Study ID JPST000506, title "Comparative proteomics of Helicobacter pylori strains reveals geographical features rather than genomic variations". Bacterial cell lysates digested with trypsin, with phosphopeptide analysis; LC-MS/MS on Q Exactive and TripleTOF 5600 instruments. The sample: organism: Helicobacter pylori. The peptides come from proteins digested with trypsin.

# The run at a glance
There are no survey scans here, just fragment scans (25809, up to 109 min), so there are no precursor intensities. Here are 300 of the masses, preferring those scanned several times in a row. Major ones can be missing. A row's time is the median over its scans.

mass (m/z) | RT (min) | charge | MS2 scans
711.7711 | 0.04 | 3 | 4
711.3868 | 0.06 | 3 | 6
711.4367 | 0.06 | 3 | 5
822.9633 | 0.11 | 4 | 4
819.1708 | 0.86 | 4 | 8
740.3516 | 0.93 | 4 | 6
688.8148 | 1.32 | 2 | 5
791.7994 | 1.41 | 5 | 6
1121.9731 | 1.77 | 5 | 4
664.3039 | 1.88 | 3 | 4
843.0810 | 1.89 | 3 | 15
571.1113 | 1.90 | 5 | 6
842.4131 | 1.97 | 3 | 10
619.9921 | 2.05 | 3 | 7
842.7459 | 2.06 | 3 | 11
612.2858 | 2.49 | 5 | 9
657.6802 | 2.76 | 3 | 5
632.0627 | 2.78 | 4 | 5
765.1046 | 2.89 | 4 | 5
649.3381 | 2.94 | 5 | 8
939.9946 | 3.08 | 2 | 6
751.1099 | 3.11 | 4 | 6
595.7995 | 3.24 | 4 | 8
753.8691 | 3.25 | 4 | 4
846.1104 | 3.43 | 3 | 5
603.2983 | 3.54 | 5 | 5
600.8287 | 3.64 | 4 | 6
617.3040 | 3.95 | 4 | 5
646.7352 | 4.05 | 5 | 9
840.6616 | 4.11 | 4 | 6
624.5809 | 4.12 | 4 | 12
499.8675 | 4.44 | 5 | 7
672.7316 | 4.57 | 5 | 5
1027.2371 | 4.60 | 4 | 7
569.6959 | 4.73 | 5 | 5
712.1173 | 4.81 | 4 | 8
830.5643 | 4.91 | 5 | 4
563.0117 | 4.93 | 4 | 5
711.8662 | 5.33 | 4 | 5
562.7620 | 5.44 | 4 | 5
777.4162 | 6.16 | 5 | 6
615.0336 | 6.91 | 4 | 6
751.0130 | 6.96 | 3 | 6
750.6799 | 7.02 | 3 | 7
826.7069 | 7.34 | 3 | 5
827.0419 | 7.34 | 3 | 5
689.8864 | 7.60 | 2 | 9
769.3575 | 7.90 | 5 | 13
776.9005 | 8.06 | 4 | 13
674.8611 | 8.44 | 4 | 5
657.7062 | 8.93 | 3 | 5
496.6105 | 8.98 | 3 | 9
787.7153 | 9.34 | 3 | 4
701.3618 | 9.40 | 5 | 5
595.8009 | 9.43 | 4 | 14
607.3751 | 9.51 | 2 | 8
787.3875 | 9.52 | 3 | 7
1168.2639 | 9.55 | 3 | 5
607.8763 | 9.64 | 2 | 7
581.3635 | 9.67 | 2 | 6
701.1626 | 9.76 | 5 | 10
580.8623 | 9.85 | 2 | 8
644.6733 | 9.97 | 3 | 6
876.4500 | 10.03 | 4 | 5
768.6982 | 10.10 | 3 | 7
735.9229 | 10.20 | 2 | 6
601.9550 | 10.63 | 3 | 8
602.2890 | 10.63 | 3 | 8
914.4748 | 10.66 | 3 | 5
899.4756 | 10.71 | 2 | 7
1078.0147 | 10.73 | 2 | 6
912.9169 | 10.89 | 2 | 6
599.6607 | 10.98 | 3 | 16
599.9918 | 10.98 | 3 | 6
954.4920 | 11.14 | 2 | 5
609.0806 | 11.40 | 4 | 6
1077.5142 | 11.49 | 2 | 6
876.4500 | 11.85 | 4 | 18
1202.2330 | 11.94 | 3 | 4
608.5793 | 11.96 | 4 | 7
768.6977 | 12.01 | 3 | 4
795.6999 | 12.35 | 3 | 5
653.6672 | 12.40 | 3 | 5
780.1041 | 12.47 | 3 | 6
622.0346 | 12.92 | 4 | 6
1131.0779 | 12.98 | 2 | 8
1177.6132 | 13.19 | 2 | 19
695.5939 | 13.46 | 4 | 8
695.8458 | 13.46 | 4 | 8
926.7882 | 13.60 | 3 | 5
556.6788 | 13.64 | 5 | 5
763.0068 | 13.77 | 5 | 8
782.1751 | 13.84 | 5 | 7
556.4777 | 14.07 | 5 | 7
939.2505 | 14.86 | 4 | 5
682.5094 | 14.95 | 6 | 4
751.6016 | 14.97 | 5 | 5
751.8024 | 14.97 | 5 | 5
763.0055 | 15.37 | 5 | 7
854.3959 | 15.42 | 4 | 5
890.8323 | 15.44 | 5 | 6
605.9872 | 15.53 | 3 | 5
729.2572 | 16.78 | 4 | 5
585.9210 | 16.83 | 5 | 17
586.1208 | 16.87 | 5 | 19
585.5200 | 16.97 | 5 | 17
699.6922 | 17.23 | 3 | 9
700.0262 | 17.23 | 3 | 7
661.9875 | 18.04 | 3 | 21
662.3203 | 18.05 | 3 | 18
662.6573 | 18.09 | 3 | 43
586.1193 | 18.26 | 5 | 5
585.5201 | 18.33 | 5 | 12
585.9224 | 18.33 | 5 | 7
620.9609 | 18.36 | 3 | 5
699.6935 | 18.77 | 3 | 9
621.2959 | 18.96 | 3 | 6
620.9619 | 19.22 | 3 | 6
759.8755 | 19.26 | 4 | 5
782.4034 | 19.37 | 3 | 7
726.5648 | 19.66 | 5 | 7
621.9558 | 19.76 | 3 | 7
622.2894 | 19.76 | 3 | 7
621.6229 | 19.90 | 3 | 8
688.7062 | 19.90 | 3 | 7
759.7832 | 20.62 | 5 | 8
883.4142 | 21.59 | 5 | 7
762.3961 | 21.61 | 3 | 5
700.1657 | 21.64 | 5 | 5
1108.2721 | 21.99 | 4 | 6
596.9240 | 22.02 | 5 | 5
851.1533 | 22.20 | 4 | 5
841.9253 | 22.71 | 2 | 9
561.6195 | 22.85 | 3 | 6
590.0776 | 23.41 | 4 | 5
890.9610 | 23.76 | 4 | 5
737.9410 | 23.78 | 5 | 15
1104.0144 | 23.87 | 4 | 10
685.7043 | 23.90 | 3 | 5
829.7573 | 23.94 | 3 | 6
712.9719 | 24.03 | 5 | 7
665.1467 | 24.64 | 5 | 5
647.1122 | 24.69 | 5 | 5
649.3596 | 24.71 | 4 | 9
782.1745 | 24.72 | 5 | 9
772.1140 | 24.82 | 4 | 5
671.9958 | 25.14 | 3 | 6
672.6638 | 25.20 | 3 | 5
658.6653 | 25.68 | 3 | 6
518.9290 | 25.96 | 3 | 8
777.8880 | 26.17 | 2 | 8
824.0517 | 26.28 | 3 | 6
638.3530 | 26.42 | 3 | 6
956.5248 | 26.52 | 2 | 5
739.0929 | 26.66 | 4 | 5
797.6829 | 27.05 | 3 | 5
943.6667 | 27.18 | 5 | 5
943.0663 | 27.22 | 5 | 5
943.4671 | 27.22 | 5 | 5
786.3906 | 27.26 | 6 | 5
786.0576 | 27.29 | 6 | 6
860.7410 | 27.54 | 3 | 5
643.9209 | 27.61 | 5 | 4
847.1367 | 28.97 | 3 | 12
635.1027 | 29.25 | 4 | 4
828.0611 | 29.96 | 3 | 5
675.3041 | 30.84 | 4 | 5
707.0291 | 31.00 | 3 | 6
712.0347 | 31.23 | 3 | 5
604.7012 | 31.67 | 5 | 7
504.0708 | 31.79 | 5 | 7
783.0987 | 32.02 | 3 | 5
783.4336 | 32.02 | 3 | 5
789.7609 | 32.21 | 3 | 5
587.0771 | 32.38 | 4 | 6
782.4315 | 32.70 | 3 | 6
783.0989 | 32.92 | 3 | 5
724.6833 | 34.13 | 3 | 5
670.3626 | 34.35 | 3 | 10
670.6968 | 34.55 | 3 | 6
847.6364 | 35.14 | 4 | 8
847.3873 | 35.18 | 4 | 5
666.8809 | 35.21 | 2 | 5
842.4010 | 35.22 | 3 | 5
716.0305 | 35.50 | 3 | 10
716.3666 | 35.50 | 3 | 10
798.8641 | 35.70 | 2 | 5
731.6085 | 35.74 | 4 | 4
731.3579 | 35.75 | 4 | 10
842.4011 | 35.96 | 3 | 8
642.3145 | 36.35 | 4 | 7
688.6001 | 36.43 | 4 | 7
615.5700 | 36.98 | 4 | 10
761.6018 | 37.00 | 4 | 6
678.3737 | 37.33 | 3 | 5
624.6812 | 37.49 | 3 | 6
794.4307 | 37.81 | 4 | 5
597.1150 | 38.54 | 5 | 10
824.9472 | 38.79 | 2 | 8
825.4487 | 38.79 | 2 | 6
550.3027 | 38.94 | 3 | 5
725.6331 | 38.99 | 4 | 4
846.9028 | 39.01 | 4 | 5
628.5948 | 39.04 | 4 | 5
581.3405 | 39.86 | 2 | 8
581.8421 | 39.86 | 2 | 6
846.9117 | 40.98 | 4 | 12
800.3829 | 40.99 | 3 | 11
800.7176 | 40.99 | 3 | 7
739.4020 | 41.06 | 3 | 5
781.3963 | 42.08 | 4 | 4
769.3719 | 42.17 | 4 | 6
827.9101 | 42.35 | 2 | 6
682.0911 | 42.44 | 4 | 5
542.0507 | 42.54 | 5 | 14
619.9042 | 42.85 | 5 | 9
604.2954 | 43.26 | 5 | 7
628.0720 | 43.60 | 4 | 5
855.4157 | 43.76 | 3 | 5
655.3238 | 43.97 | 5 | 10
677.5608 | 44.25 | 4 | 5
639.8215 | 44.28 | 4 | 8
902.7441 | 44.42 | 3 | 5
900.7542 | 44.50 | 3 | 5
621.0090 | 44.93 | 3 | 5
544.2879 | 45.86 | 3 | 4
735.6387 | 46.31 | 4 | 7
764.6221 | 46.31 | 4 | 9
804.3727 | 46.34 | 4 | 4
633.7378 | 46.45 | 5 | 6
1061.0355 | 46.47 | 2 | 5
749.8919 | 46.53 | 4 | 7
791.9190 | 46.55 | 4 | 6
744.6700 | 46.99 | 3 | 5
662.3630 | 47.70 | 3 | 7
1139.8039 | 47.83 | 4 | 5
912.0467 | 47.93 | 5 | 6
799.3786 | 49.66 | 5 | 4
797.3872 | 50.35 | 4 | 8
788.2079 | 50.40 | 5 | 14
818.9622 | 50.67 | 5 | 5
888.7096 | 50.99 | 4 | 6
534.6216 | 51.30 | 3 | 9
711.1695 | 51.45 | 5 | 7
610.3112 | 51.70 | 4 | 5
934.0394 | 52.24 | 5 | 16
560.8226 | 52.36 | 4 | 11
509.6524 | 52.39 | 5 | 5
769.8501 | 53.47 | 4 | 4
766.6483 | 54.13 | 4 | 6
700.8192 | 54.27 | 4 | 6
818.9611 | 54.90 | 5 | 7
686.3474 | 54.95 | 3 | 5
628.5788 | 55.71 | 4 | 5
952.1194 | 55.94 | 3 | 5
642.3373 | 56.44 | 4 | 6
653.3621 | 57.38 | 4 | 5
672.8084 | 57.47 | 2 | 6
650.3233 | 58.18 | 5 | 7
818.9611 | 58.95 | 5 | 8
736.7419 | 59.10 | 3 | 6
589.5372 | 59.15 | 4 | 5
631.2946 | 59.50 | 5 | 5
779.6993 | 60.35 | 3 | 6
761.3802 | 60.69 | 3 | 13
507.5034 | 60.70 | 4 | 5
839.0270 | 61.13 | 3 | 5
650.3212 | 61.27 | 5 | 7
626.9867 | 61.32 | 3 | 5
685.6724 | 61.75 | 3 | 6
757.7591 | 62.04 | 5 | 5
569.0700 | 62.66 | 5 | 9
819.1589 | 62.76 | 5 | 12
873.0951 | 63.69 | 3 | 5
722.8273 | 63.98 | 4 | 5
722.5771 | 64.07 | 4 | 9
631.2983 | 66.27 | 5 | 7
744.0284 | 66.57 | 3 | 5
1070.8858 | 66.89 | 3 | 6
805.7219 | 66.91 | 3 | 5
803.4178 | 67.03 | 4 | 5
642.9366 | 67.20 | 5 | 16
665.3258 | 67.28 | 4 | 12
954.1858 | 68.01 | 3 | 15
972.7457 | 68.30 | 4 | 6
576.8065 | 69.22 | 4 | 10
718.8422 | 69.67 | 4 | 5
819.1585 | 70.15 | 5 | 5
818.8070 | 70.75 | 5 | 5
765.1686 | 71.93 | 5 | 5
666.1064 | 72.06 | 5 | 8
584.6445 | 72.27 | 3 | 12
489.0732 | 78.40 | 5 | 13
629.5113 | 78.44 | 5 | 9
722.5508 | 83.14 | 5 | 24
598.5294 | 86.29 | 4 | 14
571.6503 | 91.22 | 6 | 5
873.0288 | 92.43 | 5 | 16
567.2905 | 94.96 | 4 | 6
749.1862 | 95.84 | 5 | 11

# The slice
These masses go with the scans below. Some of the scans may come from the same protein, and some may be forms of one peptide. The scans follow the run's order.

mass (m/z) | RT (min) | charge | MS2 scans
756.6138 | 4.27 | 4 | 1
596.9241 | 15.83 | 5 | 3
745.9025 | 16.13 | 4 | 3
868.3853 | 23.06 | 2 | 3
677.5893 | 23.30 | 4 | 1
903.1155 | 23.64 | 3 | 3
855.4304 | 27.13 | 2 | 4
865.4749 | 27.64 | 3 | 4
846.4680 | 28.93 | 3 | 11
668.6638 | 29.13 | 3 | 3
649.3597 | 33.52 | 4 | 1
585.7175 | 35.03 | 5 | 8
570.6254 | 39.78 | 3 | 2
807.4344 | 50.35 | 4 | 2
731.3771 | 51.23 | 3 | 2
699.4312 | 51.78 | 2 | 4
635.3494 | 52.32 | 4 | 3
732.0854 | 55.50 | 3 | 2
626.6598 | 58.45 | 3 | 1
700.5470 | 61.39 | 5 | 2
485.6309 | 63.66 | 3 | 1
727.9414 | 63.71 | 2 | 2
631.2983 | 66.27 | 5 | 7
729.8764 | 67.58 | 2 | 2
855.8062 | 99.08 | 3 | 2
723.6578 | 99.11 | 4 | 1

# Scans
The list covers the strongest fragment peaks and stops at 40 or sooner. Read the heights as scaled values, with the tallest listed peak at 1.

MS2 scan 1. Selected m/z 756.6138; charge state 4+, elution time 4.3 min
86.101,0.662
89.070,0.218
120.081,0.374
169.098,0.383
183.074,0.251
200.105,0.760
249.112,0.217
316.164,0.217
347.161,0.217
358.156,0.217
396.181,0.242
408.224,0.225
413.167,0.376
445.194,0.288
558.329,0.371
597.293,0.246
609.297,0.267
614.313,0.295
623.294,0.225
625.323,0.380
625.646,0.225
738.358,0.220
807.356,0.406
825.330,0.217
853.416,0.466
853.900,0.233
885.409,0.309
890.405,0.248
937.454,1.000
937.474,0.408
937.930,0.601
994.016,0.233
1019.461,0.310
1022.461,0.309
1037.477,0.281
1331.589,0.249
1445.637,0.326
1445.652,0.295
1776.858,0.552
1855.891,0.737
Best hit: AQFFEN(+0.98)SVLLPAFINAHTHFEFSNNK
How sure: 80%
Also possible: none found
Protein: Metal-dependent hydrolase (F7218_00820, A0A7K1NYB4), if the peptide is right
Ions assigned: 609.297: y5 | 885.409: y7 | 1022.461: y8 | 1331.589: y11 | 1445.652: y12 | 853.416: y14++ | 1776.858: y15 | 937.454: y16++ | 200.105: b2 | 623.294: b5 | 825.330: b7 | 1037.477: b9 | 1855.891: y16-H2O | 183.074: b2-NH3 | 169.098: PA internal | 316.164: PAF internal | 120.081: F immonium

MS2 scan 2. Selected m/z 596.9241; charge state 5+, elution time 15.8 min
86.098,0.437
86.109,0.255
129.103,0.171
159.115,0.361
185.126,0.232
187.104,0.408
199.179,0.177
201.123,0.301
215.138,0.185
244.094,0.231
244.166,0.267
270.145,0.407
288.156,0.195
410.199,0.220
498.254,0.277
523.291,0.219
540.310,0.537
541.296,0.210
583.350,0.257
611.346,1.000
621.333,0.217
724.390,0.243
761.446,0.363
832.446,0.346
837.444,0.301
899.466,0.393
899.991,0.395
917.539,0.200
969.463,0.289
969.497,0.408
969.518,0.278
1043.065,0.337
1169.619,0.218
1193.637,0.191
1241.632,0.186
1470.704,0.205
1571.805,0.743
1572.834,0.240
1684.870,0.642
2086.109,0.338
Best hit: IALQNAVSVSSLLLTTEATVHEIK(+57.02)EEK
How sure: 10%
Also possible: IALQNAVSVSSLLLTTEATVHEIKEE(+57.02)K - 10%; IALQNAVSVSSLLLTTEATVHE(+57.02)IKEEK - 10%; IALQNAVSVSSLLLTTEATVHEIKE(+57.02)EK - 10%
These differ only in where the modification sits.
Protein: Chaperonin GroEL (groEL, P42383), if the peptide is right
Ions assigned for the first candidate: 832.446: y6 | 969.497: y7 | 1169.619: y9 | 1571.805: y13 | 1684.870: y14 | 899.466: y15++ | 1043.065: y18++ | 185.126: b2 | 540.310: b5 | 611.346: b6 | 129.103: y1-H2O | 523.291: b5-NH3 | 201.123: SL internal | 215.138: LT internal | 270.145: SSL-H2O internal | 288.156: SSL internal | 86.098: L/I immonium

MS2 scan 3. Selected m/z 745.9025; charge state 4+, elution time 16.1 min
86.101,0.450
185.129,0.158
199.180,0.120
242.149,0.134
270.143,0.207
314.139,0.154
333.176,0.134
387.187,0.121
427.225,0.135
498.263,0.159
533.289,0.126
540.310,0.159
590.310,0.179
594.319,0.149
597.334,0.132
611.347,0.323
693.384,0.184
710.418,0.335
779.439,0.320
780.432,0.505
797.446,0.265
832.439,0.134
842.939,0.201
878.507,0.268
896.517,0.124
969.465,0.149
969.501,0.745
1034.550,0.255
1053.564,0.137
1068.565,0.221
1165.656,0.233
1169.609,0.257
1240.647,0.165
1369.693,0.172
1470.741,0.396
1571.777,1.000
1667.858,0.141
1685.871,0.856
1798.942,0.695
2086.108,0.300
Best hit: IALQNAVSVSSLLLTTEATVHEIK(+57.02)EEK
How sure: 25%
Also possible: IALQNAVSVSSLLLTTEATVHEIKEE(+57.02)K - 20%; IALQNAVSVSSLLLTTEATVHE(+57.02)IKEEK - 15%
These differ only in where the modification sits.
Protein: Chaperonin GroEL (groEL, P42383), if the peptide is right
Ions assigned for the first candidate: 590.310: y4 | 832.439: y6 | 969.501: y7 | 1068.565: y8 | 1169.609: y9 | 1240.647: y10 | 1369.693: y11 | 1470.741: y12 | 1571.777: y13 | 842.939: y14++ | 185.129: b2 | 540.310: b5 | 611.347: b6 | 710.418: b7 | 797.446: b8 | 896.517: b9 | 387.187: y3-H2O | 1667.858: y14-NH3 | 1034.550: y18-NH3++ | 594.319: b6-NH3 | 693.384: b7-NH3 | 779.439: b8-H2O | 780.432: b8-NH3 | 878.507: b9-H2O | 1053.564: b11-NH3 | 1165.656: b12-H2O | 242.149: LQ internal | 427.225: ALQN internal

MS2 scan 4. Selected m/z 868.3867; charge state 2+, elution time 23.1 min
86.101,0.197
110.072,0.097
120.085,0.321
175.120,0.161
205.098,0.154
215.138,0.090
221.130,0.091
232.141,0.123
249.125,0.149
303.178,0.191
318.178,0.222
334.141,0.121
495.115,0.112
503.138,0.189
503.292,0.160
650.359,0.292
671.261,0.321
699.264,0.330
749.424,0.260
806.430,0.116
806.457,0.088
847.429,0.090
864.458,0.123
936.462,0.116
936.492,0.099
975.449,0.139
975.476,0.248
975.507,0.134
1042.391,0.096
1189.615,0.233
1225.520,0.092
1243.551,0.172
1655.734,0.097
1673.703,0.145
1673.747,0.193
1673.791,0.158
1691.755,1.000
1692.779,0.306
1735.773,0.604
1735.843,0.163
Best hit: none found

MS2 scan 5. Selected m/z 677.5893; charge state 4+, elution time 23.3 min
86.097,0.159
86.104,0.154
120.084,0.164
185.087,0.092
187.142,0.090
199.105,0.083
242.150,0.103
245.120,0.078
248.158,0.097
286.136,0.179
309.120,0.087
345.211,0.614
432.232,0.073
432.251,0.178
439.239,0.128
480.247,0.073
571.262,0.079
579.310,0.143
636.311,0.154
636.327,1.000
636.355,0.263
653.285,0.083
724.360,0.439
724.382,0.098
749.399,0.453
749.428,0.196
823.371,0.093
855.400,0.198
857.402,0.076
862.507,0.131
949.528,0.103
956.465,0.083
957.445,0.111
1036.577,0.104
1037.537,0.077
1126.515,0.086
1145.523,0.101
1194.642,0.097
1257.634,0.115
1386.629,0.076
Best hit: SPTPPPFMTSTLQQSASSLLGFSPTK
How sure: 99%
Also possible: none found
Protein: DNA topoisomerase 1 (topA, P55991)
Ions assigned: 248.158: y2 | 345.211: y3 | 432.251: y4 | 579.310: y5 | 636.327: y6 | 749.428: y7 | 862.507: y8 | 949.528: y9 | 1036.577: y10 | 1194.642: y12 | 286.136: b3 | 480.247: b5 | 724.360: b7 | 855.400: b8 | 956.465: b9 | 1257.634: b12 | 1126.515: b11-H2O | 242.150: LQ internal | 86.097: L/I immonium

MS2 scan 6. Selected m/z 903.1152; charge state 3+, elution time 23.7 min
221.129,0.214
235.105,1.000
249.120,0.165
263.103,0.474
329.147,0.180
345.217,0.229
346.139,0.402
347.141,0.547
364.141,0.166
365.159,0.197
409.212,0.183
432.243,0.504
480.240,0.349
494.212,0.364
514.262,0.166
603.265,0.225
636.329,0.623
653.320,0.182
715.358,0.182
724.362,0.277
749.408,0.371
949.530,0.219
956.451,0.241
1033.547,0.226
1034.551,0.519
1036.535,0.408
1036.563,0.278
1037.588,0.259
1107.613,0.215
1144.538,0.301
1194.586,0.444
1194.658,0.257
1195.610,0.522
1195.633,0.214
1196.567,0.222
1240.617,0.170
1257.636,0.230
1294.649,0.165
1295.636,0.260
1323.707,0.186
Same neutral mass as scan 5, in a different charge state and at about the same time. The peaks in common include that scan's b9, b12, y3, y4, y6, y9, y10 and y12.
Best hit: SPTPPPFMTSTLQQSASSLLGFSPTK
How sure: 99%
Also possible: none found
Protein: DNA topoisomerase 1 (topA, P55991)
Ions assigned: 345.217: y3 | 432.243: y4 | 636.329: y6 | 749.408: y7 | 949.530: y9 | 1036.563: y10 | 1107.613: y11 | 1194.658: y12 | 480.240: b5 | 724.362: b7 | 956.451: b9 | 1144.538: b11 | 1257.636: b12

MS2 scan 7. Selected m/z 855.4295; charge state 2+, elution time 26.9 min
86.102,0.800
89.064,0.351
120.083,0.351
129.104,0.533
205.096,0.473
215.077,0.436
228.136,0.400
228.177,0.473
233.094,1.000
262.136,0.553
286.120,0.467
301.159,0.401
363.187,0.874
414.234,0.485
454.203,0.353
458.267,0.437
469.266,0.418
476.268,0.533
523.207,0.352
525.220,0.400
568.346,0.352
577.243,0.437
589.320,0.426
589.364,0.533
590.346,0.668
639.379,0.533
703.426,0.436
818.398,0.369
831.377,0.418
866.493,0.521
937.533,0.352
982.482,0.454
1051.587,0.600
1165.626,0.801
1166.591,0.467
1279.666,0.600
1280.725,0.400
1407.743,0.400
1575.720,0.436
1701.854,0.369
Best hit: MTAQLDNAYILLTDK
How sure: 90%
Also possible: none found
Protein: Chaperonin GroEL (groEL, P42383)
Ions assigned: 262.136: y2 | 363.187: y3 | 476.268: y4 | 589.364: y5 | 1165.626: y10 | 233.094: b2 | 458.267: y4-H2O | 286.120: b3-H2O | 414.234: TAQL internal

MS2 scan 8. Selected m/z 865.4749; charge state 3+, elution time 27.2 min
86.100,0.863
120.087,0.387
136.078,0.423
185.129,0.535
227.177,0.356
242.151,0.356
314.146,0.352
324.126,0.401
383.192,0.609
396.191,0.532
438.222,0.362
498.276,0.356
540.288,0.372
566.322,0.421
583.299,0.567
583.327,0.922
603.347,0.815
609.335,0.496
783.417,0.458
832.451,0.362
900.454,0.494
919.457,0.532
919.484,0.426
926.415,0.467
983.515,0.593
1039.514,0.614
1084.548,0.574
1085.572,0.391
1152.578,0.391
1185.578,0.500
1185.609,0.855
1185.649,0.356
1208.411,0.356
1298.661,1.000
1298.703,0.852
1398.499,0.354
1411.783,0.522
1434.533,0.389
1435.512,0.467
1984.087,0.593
Best hit: IALQNAVSVSSLLLTTEATVH(+57.02)EIK
How sure: 30%
Also possible: IALQNAVSVSSLLLTTEATVHE(+57.02)IK - 10%
These differ only in where the modification sits.
Protein: Chaperonin GroEL (groEL, P42383), if the peptide is right
Ions assigned for the first candidate: 583.327: y4 | 983.515: y8 | 1084.548: y9 | 1185.609: y10 | 1298.703: y11 | 1411.783: y12 | 1984.087: y18 | 185.129: b2 | 314.146: QNA internal

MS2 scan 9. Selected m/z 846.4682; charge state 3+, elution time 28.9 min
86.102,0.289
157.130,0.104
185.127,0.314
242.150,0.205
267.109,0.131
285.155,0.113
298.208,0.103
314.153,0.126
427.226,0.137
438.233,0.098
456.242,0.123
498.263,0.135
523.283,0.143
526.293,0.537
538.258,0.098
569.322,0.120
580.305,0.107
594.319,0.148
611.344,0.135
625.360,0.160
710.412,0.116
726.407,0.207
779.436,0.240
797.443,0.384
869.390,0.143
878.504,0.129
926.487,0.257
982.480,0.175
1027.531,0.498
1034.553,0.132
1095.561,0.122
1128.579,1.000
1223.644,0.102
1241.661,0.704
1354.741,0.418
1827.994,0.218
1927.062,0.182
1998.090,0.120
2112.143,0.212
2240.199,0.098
Best hit: IALQNAVSVSSLLLTTEATVHEIK
How sure: 99%
Also possible: none found
Protein: Chaperonin GroEL (groEL, P42383)
Ions assigned: 526.293: y4 | 625.360: y5 | 726.407: y6 | 926.487: y8 | 1027.531: y9 | 1128.579: y10 | 1241.661: y11 | 1354.741: y12 | 1827.994: y17 | 1927.062: y18 | 1998.090: y19 | 2112.143: y20 | 2240.199: y21 | 185.127: b2 | 298.208: b3 | 611.344: b6 | 710.412: b7 | 797.443: b8 | 1223.644: y11-H2O | 523.283: b5-NH3 | 594.319: b6-NH3 | 779.436: b8-H2O | 878.504: b9-H2O | 157.130: a2 | 242.150: LQ internal | 285.155: NAV internal | 427.226: ALQN internal

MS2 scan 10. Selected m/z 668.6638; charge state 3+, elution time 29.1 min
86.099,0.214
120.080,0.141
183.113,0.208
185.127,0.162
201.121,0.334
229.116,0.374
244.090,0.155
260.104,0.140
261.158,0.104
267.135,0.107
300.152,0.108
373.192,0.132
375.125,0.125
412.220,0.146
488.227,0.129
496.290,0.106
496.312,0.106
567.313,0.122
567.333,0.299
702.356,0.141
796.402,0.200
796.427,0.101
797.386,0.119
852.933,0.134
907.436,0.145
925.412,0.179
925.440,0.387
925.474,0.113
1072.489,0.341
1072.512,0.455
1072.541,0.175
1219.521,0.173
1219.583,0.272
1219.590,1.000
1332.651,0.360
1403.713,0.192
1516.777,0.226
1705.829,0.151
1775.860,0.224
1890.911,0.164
Best hit: LDAGMLAIFFENDAHALR
How sure: 99%
Also possible: none found
Protein: YhcH/YjgK/YiaL family protein (RGC63_04500, A0AAW9KQ81)
Ions assigned: 496.290: y4 | 567.333: y5 | 796.402: y7 | 925.440: y8 | 1072.512: y9 | 1219.583: y10 | 1332.651: y11 | 1403.713: y12 | 702.356: y12++ | 1516.777: y13 | 852.933: y15++ | 1775.860: y16 | 1890.911: y17 | 229.116: b2 | 300.152: b3 | 907.436: y8-H2O | 201.121: a2 | 185.127: LA internal | 244.090: EN internal | 260.104: AGM internal | 261.158: IF internal | 86.099: L/I immonium | 120.080: F immonium

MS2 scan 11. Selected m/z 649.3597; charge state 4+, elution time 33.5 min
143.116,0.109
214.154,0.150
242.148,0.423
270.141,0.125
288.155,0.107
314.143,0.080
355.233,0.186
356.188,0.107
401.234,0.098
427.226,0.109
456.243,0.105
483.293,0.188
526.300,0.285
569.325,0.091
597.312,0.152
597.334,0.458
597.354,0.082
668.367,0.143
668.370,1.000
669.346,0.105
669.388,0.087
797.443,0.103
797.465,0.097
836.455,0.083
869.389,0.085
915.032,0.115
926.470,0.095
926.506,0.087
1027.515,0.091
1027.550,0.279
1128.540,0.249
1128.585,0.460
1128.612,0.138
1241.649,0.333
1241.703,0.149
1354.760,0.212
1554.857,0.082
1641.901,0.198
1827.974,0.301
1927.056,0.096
Relative to scan 9, this peptide measures about 57.03 Da heavier. The peaks in common include that scan's y4, y8, y9, y10, y11, y12, y17 and y18. Shifted by that mass: that scan's b2 to 242.148, b3 to 355.233, b6 to 668.370.
Best hit: (+57.02)-IALQNAVSVSSLLLTTEATVHEIK
How sure: 75%
Also possible: none found
Protein: Chaperonin GroEL (groEL, P42383), if the peptide is right
Ions assigned: 526.300: y4 | 797.443: y7 | 926.506: y8 | 1027.550: y9 | 1128.585: y10 | 1241.649: y11 | 1354.760: y12 | 1554.857: y14 | 1641.901: y15 | 1827.974: y17 | 1927.056: y18 | 242.148: b2 | 355.233: b3 | 483.293: b4 | 597.334: b5 | 668.370: b6 | 836.455: b8-H2O | 143.116: a1 | 214.154: a2 | 288.155: SSL internal | 314.143: QNA internal | 427.226: ALQN internal

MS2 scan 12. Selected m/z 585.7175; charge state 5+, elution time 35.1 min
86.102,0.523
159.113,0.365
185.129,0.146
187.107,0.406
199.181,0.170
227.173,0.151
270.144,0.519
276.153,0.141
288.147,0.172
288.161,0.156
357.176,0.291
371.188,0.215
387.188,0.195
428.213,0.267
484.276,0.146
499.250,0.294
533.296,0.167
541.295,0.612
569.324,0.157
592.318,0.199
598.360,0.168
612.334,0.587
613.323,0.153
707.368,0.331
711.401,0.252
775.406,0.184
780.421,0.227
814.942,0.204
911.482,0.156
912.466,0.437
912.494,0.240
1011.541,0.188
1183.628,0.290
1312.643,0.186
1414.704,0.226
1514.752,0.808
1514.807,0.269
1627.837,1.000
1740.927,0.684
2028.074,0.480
Best hit: IALQN(+0.98)AVSVSSLLLTTEATVHEIKEEK
How sure: 85%
Also possible: IALQ(+0.98)NAVSVSSLLLTTEATVHEIKEEK - 15%
These differ only in where the modification sits.
Protein: Chaperonin GroEL (groEL, P42383)
Ions assigned for the first candidate: 276.153: y2 | 533.296: y4 | 775.406: y6 | 912.466: y7 | 1011.541: y8 | 1183.628: y10 | 592.318: y10++ | 1312.643: y11 | 707.368: y12++ | 1514.752: y13 | 1627.837: y14 | 1740.927: y15 | 2028.074: y18 | 185.129: b2 | 541.295: b5 | 612.334: b6 | 711.401: b7 | 387.188: y3-H2O | 780.421: b8-H2O | 159.113: VS-CO internal | 187.107: VS internal | 199.181: LL-CO internal | 227.173: LL internal | 357.176: LQN(+0.98) internal | 428.213: ALQN(+0.98) internal

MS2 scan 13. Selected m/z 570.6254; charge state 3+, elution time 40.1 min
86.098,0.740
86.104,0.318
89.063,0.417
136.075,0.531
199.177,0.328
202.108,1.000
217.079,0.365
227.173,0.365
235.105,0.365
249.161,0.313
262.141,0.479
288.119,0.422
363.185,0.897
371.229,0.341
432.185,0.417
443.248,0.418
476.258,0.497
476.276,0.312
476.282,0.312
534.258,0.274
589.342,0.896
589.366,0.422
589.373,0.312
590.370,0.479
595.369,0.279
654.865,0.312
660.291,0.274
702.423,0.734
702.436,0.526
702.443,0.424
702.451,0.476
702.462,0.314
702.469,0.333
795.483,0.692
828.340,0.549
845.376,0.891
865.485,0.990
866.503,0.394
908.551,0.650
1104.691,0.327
Same neutral mass as scan 7, at another charge, but 13 min later. Shared peaks include that scan's y2, y3, y4 and y5.
Best hit: MTAQLDNAYILLTDK
How sure: 99%
Also possible: none found
Protein: Chaperonin GroEL (groEL, P42383)
Ions assigned: 262.141: y2 | 363.185: y3 | 476.276: y4 | 589.366: y5 | 702.443: y6 | 432.185: b4 | 660.291: b6 | 845.376: b8 | 828.340: b8-NH3 | 443.248: LLTD internal | 86.098: L/I immonium | 136.075: Y immonium

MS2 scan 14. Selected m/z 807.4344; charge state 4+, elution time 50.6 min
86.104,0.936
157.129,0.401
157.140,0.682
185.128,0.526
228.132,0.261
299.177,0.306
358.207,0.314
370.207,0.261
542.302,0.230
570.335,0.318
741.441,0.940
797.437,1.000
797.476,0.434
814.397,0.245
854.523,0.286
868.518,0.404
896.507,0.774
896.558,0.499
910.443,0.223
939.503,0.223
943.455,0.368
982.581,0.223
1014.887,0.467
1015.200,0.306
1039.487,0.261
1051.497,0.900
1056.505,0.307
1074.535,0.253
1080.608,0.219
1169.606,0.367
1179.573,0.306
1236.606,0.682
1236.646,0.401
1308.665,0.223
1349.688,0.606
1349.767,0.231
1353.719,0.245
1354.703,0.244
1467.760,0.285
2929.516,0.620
Best hit: AILNALENLKDDEVLLILGKGDENTQIFK
How sure: 60%
Also possible: none found
Protein: UDP-N-acetylmuramoyl-L-alanyl-D-glutamate--2,6-diaminopimelate ligase (murE, A0AAW8XCD6), if the peptide is right
Ions assigned: 1051.497: y9 | 1179.573: y10 | 1236.606: y11 | 1349.688: y12 | 2929.516: y26 | 1014.887: y27+++ | 185.128: b2 | 157.129: a2

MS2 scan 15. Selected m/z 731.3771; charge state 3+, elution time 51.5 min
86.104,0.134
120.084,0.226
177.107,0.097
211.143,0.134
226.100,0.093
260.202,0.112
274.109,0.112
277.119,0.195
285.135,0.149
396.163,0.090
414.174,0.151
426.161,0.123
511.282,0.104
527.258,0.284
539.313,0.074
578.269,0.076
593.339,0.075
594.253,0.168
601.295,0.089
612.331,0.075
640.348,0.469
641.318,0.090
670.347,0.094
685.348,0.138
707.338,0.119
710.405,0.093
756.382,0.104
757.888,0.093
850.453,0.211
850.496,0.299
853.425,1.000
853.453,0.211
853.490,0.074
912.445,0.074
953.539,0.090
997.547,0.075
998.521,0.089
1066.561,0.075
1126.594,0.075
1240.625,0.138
Best hit: HFEIIPLFENVPAFYDLK
How sure: 50%
Also possible: HFEIIPIFENVPAFYDLK - 50%
I/L variants: identical fragment masses.
Protein: Glycosyltransferase family 9 protein (F7218_07760, A0A7K1P1Z3)
Ions assigned for the first candidate: 260.202: y2 | 685.348: y5 | 756.382: y6 | 853.453: y7 | 1066.561: y9 | 285.135: b2 | 414.174: b3 | 527.258: b4 | 640.348: b5 | 850.496: b7 | 997.547: b8 | 1126.594: b9 | 1240.625: b10 | 670.347: b11++ | 396.163: b3-H2O | 594.253: PAFYD internal | 601.295: PLFEN internal | 707.338: PAFYDL internal

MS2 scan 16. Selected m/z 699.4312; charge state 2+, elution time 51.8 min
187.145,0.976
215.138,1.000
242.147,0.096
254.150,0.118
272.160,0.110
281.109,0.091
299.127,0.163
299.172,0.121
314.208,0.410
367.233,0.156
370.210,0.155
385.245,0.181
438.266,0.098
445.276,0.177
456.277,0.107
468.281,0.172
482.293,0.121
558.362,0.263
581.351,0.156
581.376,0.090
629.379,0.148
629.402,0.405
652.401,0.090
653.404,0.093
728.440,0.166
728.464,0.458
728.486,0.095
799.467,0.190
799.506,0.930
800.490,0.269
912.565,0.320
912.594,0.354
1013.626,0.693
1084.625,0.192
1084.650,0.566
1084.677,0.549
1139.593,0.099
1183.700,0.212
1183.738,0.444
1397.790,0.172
Best hit: TLVATLAVALNALK
How sure: 99%
Also possible: none found
Protein: Protein translocase subunit SecA (secA, O25475)
Ions assigned: 445.276: y4 | 558.362: y5 | 629.402: y6 | 728.464: y7 | 799.506: y8 | 912.594: y9 | 1013.626: y10 | 1084.677: y11 | 1183.738: y12 | 215.138: b2 | 314.208: b3 | 385.245: b4 | 367.233: b4-H2O | 468.281: b5-H2O | 581.376: b6-H2O | 652.401: b7-H2O | 187.145: a2 | 254.150: VAT-H2O internal | 272.160: VAT internal | 299.172: ALN internal | 370.210: ALNA internal

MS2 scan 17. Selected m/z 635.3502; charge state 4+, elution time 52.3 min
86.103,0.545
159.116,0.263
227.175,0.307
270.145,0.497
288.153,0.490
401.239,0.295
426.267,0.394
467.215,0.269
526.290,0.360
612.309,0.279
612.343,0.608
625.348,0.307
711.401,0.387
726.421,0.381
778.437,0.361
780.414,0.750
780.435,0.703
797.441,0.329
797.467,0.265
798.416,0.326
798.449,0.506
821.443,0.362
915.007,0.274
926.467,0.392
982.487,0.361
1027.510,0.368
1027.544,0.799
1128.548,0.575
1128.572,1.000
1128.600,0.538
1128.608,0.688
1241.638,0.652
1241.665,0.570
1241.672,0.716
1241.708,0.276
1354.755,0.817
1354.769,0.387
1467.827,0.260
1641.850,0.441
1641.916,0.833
Compared with scan 9, the neutral mass is about 0.99 Da heavier. Recurring here: scan 9's y4, y6, y9, y10, y11 and y12. Shifted by that mass: scan 9's b6 to 612.343, b7 to 711.401, b8 to 798.449.
Best hit: IALQN(+0.98)AVSVSSLLLTTEATVHEIK
How sure: 70%
Also possible: IALQ(+0.98)NAVSVSSLLLTTEATVHEIK - 20%
These differ only in where the modification sits.
Protein: Chaperonin GroEL (groEL, P42383)
Ions assigned for the first candidate: 526.290: y4 | 726.421: y6 | 797.441: y7 | 1027.544: y9 | 1128.600: y10 | 1241.672: y11 | 1354.755: y12 | 1467.827: y13 | 1641.916: y15 | 821.443: y15++ | 426.267: b4 | 612.343: b6 | 711.401: b7 | 798.449: b8 | 780.435: b8-H2O | 227.175: LL internal | 270.145: SSL-H2O internal | 288.153: SSL internal | 401.239: SSLL internal

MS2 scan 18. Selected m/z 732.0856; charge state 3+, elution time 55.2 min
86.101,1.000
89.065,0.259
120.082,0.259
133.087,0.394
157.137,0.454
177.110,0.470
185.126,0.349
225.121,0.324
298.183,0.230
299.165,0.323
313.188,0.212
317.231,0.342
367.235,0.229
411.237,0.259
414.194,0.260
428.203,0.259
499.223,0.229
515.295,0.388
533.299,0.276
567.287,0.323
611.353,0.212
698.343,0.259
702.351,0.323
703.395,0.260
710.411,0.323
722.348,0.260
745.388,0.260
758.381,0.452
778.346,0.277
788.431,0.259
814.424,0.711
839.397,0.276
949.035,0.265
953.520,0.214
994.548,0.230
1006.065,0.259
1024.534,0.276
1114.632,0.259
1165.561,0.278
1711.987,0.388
Best hit: AILNALENLKDDEVLLILGK
How sure: 60%
Also possible: none found
Protein: UDP-N-acetylmuramoyl-L-alanyl-D-glutamate--2,6-diaminopimelate ligase (murE, A0AAW8XCD6), if the peptide is right
Ions assigned: 1114.632: y10 | 1711.987: y15 | 949.035: y17++ | 185.126: b2

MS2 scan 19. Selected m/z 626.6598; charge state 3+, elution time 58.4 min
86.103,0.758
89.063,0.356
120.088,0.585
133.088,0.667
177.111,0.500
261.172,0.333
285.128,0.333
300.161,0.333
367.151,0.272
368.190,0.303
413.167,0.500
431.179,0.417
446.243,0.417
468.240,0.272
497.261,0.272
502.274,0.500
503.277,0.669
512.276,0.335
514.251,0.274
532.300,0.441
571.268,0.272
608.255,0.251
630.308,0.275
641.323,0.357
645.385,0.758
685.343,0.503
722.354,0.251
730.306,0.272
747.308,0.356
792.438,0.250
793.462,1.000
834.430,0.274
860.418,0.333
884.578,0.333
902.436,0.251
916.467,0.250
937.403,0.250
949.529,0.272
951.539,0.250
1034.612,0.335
Best hit: ESVDESVVGAIFLNALSK
How sure: 60%
Also possible: none found
Protein: Restriction endonuclease (hpyC1IR, Q75ZZ0), if the peptide is right
Ions assigned: 532.300: y5 | 645.385: y6 | 431.179: b4 | 413.167: b4-H2O

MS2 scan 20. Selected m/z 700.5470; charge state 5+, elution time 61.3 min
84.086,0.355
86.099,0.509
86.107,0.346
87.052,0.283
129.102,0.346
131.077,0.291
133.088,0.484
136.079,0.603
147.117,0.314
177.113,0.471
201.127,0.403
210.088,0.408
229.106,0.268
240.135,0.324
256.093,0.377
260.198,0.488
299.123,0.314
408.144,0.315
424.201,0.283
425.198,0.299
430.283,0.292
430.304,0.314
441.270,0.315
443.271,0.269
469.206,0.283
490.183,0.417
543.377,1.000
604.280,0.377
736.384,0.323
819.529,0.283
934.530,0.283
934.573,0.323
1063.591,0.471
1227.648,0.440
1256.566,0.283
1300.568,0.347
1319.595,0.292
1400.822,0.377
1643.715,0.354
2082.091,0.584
Best hit: N(+0.98)GTQDLQHSAQHVEDLGALEKYEDYLLGLLK
How sure: 45%
Also possible: none found
Protein: Methyltransferase (EC574_05475, A0A438ZHD9), if the peptide is right
Ions assigned: 260.198: y2 | 430.304: y4 | 543.377: y5 | 819.529: y7 | 934.573: y8 | 1063.591: y9 | 2082.091: y18 | 129.102: y1-H2O | 256.093: b3-H2O | 1300.568: b12-H2O | 1643.715: b15-H2O | 86.099: L/I immonium

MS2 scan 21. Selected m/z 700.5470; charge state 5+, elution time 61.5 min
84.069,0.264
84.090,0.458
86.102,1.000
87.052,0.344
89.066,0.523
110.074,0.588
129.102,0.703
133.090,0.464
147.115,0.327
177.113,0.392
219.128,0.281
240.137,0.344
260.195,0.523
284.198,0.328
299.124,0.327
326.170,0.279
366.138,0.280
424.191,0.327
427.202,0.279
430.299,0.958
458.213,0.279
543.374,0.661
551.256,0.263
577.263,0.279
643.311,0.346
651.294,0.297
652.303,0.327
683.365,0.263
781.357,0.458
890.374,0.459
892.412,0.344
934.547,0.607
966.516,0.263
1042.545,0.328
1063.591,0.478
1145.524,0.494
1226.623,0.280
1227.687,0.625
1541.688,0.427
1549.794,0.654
Best hit: N(+0.98)GTQDLQHSAQHVEDLGALEKYEDYLLGLLK
How sure: 45%
Also possible: NGTQDLQHSAQHVEDLGALEKYEDYLLGLLK picked at isotope +1 - 10%
The extra dalton could be deamidation or an isotope peak.
Protein: Methyltransferase (EC574_05475, A0A438ZHD9), if the peptide is right
Ions assigned for the first candidate: 147.115: y1 | 260.195: y2 | 430.299: y4 | 543.374: y5 | 934.547: y8 | 1063.591: y9 | 129.102: y1-H2O | 424.191: QHSA internal

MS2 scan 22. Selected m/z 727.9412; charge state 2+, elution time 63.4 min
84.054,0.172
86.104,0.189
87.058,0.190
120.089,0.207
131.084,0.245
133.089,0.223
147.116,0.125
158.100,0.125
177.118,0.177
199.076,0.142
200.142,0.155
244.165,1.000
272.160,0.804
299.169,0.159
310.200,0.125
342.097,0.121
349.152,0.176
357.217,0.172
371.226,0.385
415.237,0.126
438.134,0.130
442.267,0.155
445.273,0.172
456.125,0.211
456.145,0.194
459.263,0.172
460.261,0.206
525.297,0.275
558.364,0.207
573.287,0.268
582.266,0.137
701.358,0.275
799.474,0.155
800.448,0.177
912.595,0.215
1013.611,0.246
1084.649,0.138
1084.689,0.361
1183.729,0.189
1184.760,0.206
Best hit: (+57.02)-TLVATLAVALNALK
How sure: 35%
Also possible: none found
Protein: Protein translocase subunit SecA (secA, O25475), if the peptide is right
Ions assigned: 445.273: y4 | 558.364: y5 | 912.595: y9 | 1084.689: y11 | 1183.729: y12 | 272.160: b2 | 371.226: b3 | 442.267: b4 | 525.297: b5-H2O | 244.165: a2 | 299.169: ALN internal

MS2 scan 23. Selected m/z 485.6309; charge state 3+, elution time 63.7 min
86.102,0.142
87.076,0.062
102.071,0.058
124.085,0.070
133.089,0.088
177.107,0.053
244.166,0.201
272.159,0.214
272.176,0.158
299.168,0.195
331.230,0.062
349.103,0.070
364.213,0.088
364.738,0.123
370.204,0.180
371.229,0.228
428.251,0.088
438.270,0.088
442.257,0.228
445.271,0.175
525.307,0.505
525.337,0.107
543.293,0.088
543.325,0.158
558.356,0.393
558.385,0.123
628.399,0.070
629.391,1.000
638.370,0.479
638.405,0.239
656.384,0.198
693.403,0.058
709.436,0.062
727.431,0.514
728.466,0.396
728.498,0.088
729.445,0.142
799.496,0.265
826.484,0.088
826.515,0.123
Compared with scan 16, this peptide measures about 57.02 Da heavier. The peaks in common include that scan's y4, y5, y6, y7 and y8. Moved by the same mass: scan 16's b2 to 272.159, b3 to 371.229, b4 to 442.257.
Best hit: (+57.02)-TLVATLAVALNALK
How sure: 70%
Also possible: none found
Protein: Protein translocase subunit SecA (secA, O25475), if the peptide is right
Ions assigned: 331.230: y3 | 445.271: y4 | 558.356: y5 | 629.391: y6 | 728.466: y7 | 364.738: y7++ | 799.496: y8 | 272.159: b2 | 371.229: b3 | 442.257: b4 | 656.384: b6 | 727.431: b7 | 826.515: b8 | 428.251: y4-NH3 | 525.307: b5-H2O | 709.436: b7-H2O | 244.166: a2 | 628.399: a6 | 299.168: ALN internal | 370.204: ALNA internal

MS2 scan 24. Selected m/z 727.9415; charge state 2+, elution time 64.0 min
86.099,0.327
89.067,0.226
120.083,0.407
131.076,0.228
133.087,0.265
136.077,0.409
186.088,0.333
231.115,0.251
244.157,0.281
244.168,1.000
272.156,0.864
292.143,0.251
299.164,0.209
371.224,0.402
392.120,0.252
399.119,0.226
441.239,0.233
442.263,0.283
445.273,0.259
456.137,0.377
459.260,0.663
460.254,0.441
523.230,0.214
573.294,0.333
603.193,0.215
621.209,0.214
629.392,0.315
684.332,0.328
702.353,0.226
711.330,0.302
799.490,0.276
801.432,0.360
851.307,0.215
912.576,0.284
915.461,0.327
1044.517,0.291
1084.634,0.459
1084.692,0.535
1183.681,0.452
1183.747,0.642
Relative to scan 16, this peptide measures about 57.02 Da heavier. Shared peaks include scan 16's y4, y6, y8, y9, y11 and y12. Moved by the same mass: scan 16's b2 to 272.156, b3 to 371.224, b4 to 442.263.
Best hit: (+57.02)-TLVATLAVALNALK
How sure: 65%
Also possible: none found
Protein: Protein translocase subunit SecA (secA, O25475), if the peptide is right
Ions assigned: 445.273: y4 | 629.392: y6 | 799.490: y8 | 912.576: y9 | 1084.692: y11 | 1183.747: y12 | 272.156: b2 | 371.224: b3 | 442.263: b4 | 244.168: a2 | 86.099: L/I immonium

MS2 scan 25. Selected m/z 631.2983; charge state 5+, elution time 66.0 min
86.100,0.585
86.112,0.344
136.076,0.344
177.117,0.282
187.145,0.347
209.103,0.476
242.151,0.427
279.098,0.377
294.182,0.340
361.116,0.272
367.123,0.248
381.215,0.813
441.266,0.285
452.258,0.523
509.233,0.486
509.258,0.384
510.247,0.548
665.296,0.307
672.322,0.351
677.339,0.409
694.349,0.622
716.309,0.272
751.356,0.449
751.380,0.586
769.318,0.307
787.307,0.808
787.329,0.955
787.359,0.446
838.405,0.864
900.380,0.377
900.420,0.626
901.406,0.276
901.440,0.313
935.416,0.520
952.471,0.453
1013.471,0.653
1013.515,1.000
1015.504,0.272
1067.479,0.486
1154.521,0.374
Best hit: AHSNVYDLLLQVMDNATLSDNSGNQASFK
How sure: 99%
Also possible: none found
Protein: a variant or close relative of Chaperone protein ClpB (RGC53_04475, A0AAW8XIA8)
Ions assigned: 294.182: y2 | 381.215: y3 | 452.258: y4 | 694.349: y6 | 751.380: y7 | 838.405: y8 | 1067.479: y10 | 1154.521: y11 | 900.380: y17++ | 209.103: b2 | 672.322: b6 | 787.329: b7 | 900.420: b8 | 1013.515: b9 | 935.416: y9-NH3 | 769.318: b7-H2O | 242.151: LQ internal | 279.098: YD internal | 361.116: MDN internal | 136.076: Y immonium

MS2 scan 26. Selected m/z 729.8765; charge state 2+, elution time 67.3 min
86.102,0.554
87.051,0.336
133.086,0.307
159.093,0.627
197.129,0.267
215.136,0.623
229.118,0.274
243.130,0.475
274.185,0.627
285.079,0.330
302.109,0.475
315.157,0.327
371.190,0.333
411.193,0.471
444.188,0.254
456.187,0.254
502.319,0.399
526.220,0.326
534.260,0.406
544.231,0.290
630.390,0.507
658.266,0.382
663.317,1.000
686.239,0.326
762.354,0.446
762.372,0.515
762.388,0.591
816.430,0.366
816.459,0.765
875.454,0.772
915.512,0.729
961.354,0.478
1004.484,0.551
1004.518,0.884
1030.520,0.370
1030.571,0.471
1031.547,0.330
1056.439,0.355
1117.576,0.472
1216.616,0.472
Best hit: ELWDVWQELIK
How sure: 99%
Also possible: none found
Protein: 1,4-dihydroxy-6-naphtoate synthase (mqnD, A0ABD7CAJ2)
Ions assigned: 502.319: y4 | 630.390: y5 | 816.459: y6 | 915.512: y7 | 1030.571: y8 | 1216.616: y9 | 243.130: b2 | 544.231: b4 | 411.193: b3-H2O | 526.220: b4-H2O | 215.136: a2 | 371.190: QEL internal | 159.093: W immonium

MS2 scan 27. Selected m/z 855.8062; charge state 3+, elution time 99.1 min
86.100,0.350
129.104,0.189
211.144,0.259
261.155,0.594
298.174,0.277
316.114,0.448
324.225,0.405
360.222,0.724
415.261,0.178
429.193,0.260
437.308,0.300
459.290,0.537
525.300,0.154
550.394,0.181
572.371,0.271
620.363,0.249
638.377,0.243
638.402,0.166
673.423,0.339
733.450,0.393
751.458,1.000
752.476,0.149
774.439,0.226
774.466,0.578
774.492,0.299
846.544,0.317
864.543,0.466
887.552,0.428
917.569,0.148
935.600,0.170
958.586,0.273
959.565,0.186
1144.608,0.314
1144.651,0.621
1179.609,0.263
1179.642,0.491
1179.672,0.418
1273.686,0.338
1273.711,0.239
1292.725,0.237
Best hit: EGKPLLIIAEDIEGEALTTLVVNK
How sure: 99%
Also possible: none found
Protein: Chaperonin GroEL (groEL, P42383)
Ions assigned: 261.155: y2 | 360.222: y3 | 459.290: y4 | 572.371: y5 | 673.423: y6 | 774.466: y7 | 887.552: y8 | 958.586: y9 | 1144.651: y11 | 1273.711: y12 | 525.300: b5 | 638.377: b6 | 751.458: b7 | 864.543: b8 | 935.600: b9 | 1179.672: b11 | 1292.725: b12 | 620.363: b6-H2O | 733.450: b7-H2O | 846.544: b8-H2O | 917.569: b9-H2O | 1144.608: b22-NH3++ | 211.144: PL internal | 316.114: AED internal | 324.225: PLL internal | 429.193: IAED internal | 437.308: PLLI internal | 550.394: PLLII internal

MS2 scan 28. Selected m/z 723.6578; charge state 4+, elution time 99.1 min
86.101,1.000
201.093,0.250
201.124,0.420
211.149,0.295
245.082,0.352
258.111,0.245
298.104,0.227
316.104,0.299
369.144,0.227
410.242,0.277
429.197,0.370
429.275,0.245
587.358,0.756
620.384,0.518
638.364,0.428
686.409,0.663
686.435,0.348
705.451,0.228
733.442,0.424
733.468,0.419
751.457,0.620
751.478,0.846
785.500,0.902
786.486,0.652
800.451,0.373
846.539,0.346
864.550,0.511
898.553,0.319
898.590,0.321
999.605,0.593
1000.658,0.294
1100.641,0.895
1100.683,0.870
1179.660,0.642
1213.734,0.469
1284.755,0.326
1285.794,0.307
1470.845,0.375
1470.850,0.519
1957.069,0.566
Best hit: EGKPLLIIAEDIEGEALTTLVVNK(+57.02)LR
How sure: 35%
Also possible: none found
Protein: Chaperonin GroEL (groEL, P42383), if the peptide is right
Ions assigned: 587.358: y4 | 686.435: y5 | 785.500: y6 | 898.590: y7 | 1100.683: y9 | 1470.850: y13 | 800.451: y14++ | 1957.069: y17 | 751.478: b7 | 864.550: b8 | 1179.660: b11 | 620.384: b6-H2O | 733.468: b7-H2O | 846.539: b8-H2O | 638.364: b12-NH3++ | 258.111: GEA internal | 429.197: IAED internal | 429.275: LTTL internal

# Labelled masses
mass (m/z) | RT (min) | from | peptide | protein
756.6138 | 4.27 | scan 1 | AQFFEN(+0.98)SVLLPAFINAHTHFEFSNNK (uncertain) | Metal-dependent hydrolase (A0A7K1NYB4), if the peptide is right
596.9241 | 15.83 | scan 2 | IALQNAVSVSSLLLTTEATVHEIK(+57.02)EEK (only a guess) | groEL, if the peptide is right
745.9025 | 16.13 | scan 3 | IALQNAVSVSSLLLTTEATVHEIK(+57.02)EEK (only a guess) | groEL, if the peptide is right
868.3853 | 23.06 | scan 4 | no label | -
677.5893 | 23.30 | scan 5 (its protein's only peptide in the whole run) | SPTPPPFMTSTLQQSASSLLGFSPTK | topA (rests on one peptide)
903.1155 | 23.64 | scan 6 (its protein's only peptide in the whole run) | SPTPPPFMTSTLQQSASSLLGFSPTK | topA (rests on one peptide)
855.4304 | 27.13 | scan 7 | MTAQLDNAYILLTDK | groEL
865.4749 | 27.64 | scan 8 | IALQNAVSVSSLLLTTEATVH(+57.02)EIK (only a guess) | groEL, if the peptide is right
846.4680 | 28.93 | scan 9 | IALQNAVSVSSLLLTTEATVHEIK | groEL
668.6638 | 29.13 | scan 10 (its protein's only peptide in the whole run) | LDAGMLAIFFENDAHALR | YhcH/YjgK/YiaL family protein (A0AAW9KQ81) (rests on one peptide)
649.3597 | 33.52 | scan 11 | (+57.02)-IALQNAVSVSSLLLTTEATVHEIK (uncertain) | groEL, if the peptide is right
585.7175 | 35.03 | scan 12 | IALQN(+0.98)AVSVSSLLLTTEATVHEIKEEK (site uncertain) | groEL
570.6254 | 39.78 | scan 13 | MTAQLDNAYILLTDK | groEL
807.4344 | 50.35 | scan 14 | AILNALENLKDDEVLLILGKGDENTQIFK (uncertain) | murE, if the peptide is right
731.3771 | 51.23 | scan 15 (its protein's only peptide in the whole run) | HFEIIPLFENVPAFYDLK (I or L uncertain) | Glycosyltransferase family 9 protein (A0A7K1P1Z3) (rests on one peptide)
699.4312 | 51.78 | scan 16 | TLVATLAVALNALK | secA
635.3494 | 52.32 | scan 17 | IALQN(+0.98)AVSVSSLLLTTEATVHEIK (site uncertain) | groEL
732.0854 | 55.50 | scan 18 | AILNALENLKDDEVLLILGK (uncertain) | murE, if the peptide is right
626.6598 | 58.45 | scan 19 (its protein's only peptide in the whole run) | ESVDESVVGAIFLNALSK (uncertain) | hpyC1IR, if the peptide is right (rests on one peptide)
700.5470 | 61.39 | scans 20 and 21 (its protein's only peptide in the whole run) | N(+0.98)GTQDLQHSAQHVEDLGALEKYEDYLLGLLK (only a guess) | Methyltransferase (A0A438ZHD9), if the peptide is right (rests on one peptide)
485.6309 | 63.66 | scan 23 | (+57.02)-TLVATLAVALNALK (uncertain) | secA, if the peptide is right
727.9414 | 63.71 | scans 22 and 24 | (+57.02)-TLVATLAVALNALK (uncertain) | secA, if the peptide is right
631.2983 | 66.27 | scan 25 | AHSNVYDLLLQVMDNATLSDNSGNQASFK | a variant or close relative of Chaperone protein ClpB (A0AAW8XIA8)
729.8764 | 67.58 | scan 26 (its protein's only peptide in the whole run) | ELWDVWQELIK | mqnD (rests on one peptide)
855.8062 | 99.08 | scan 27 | EGKPLLIIAEDIEGEALTTLVVNK | groEL
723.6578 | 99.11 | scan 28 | EGKPLLIIAEDIEGEALTTLVVNK(+57.02)LR (only a guess) | groEL, if the peptide is right

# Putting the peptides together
- Scans 7, 9, 12, 13, 17 and 27: 4 peptides of Chaperonin GroEL (groEL, P42383). These scans cover residues 210-224, 242-265 and 499-525 of its 546 residues. Scans 2, 3, 8, 11 and 28 may belong here too.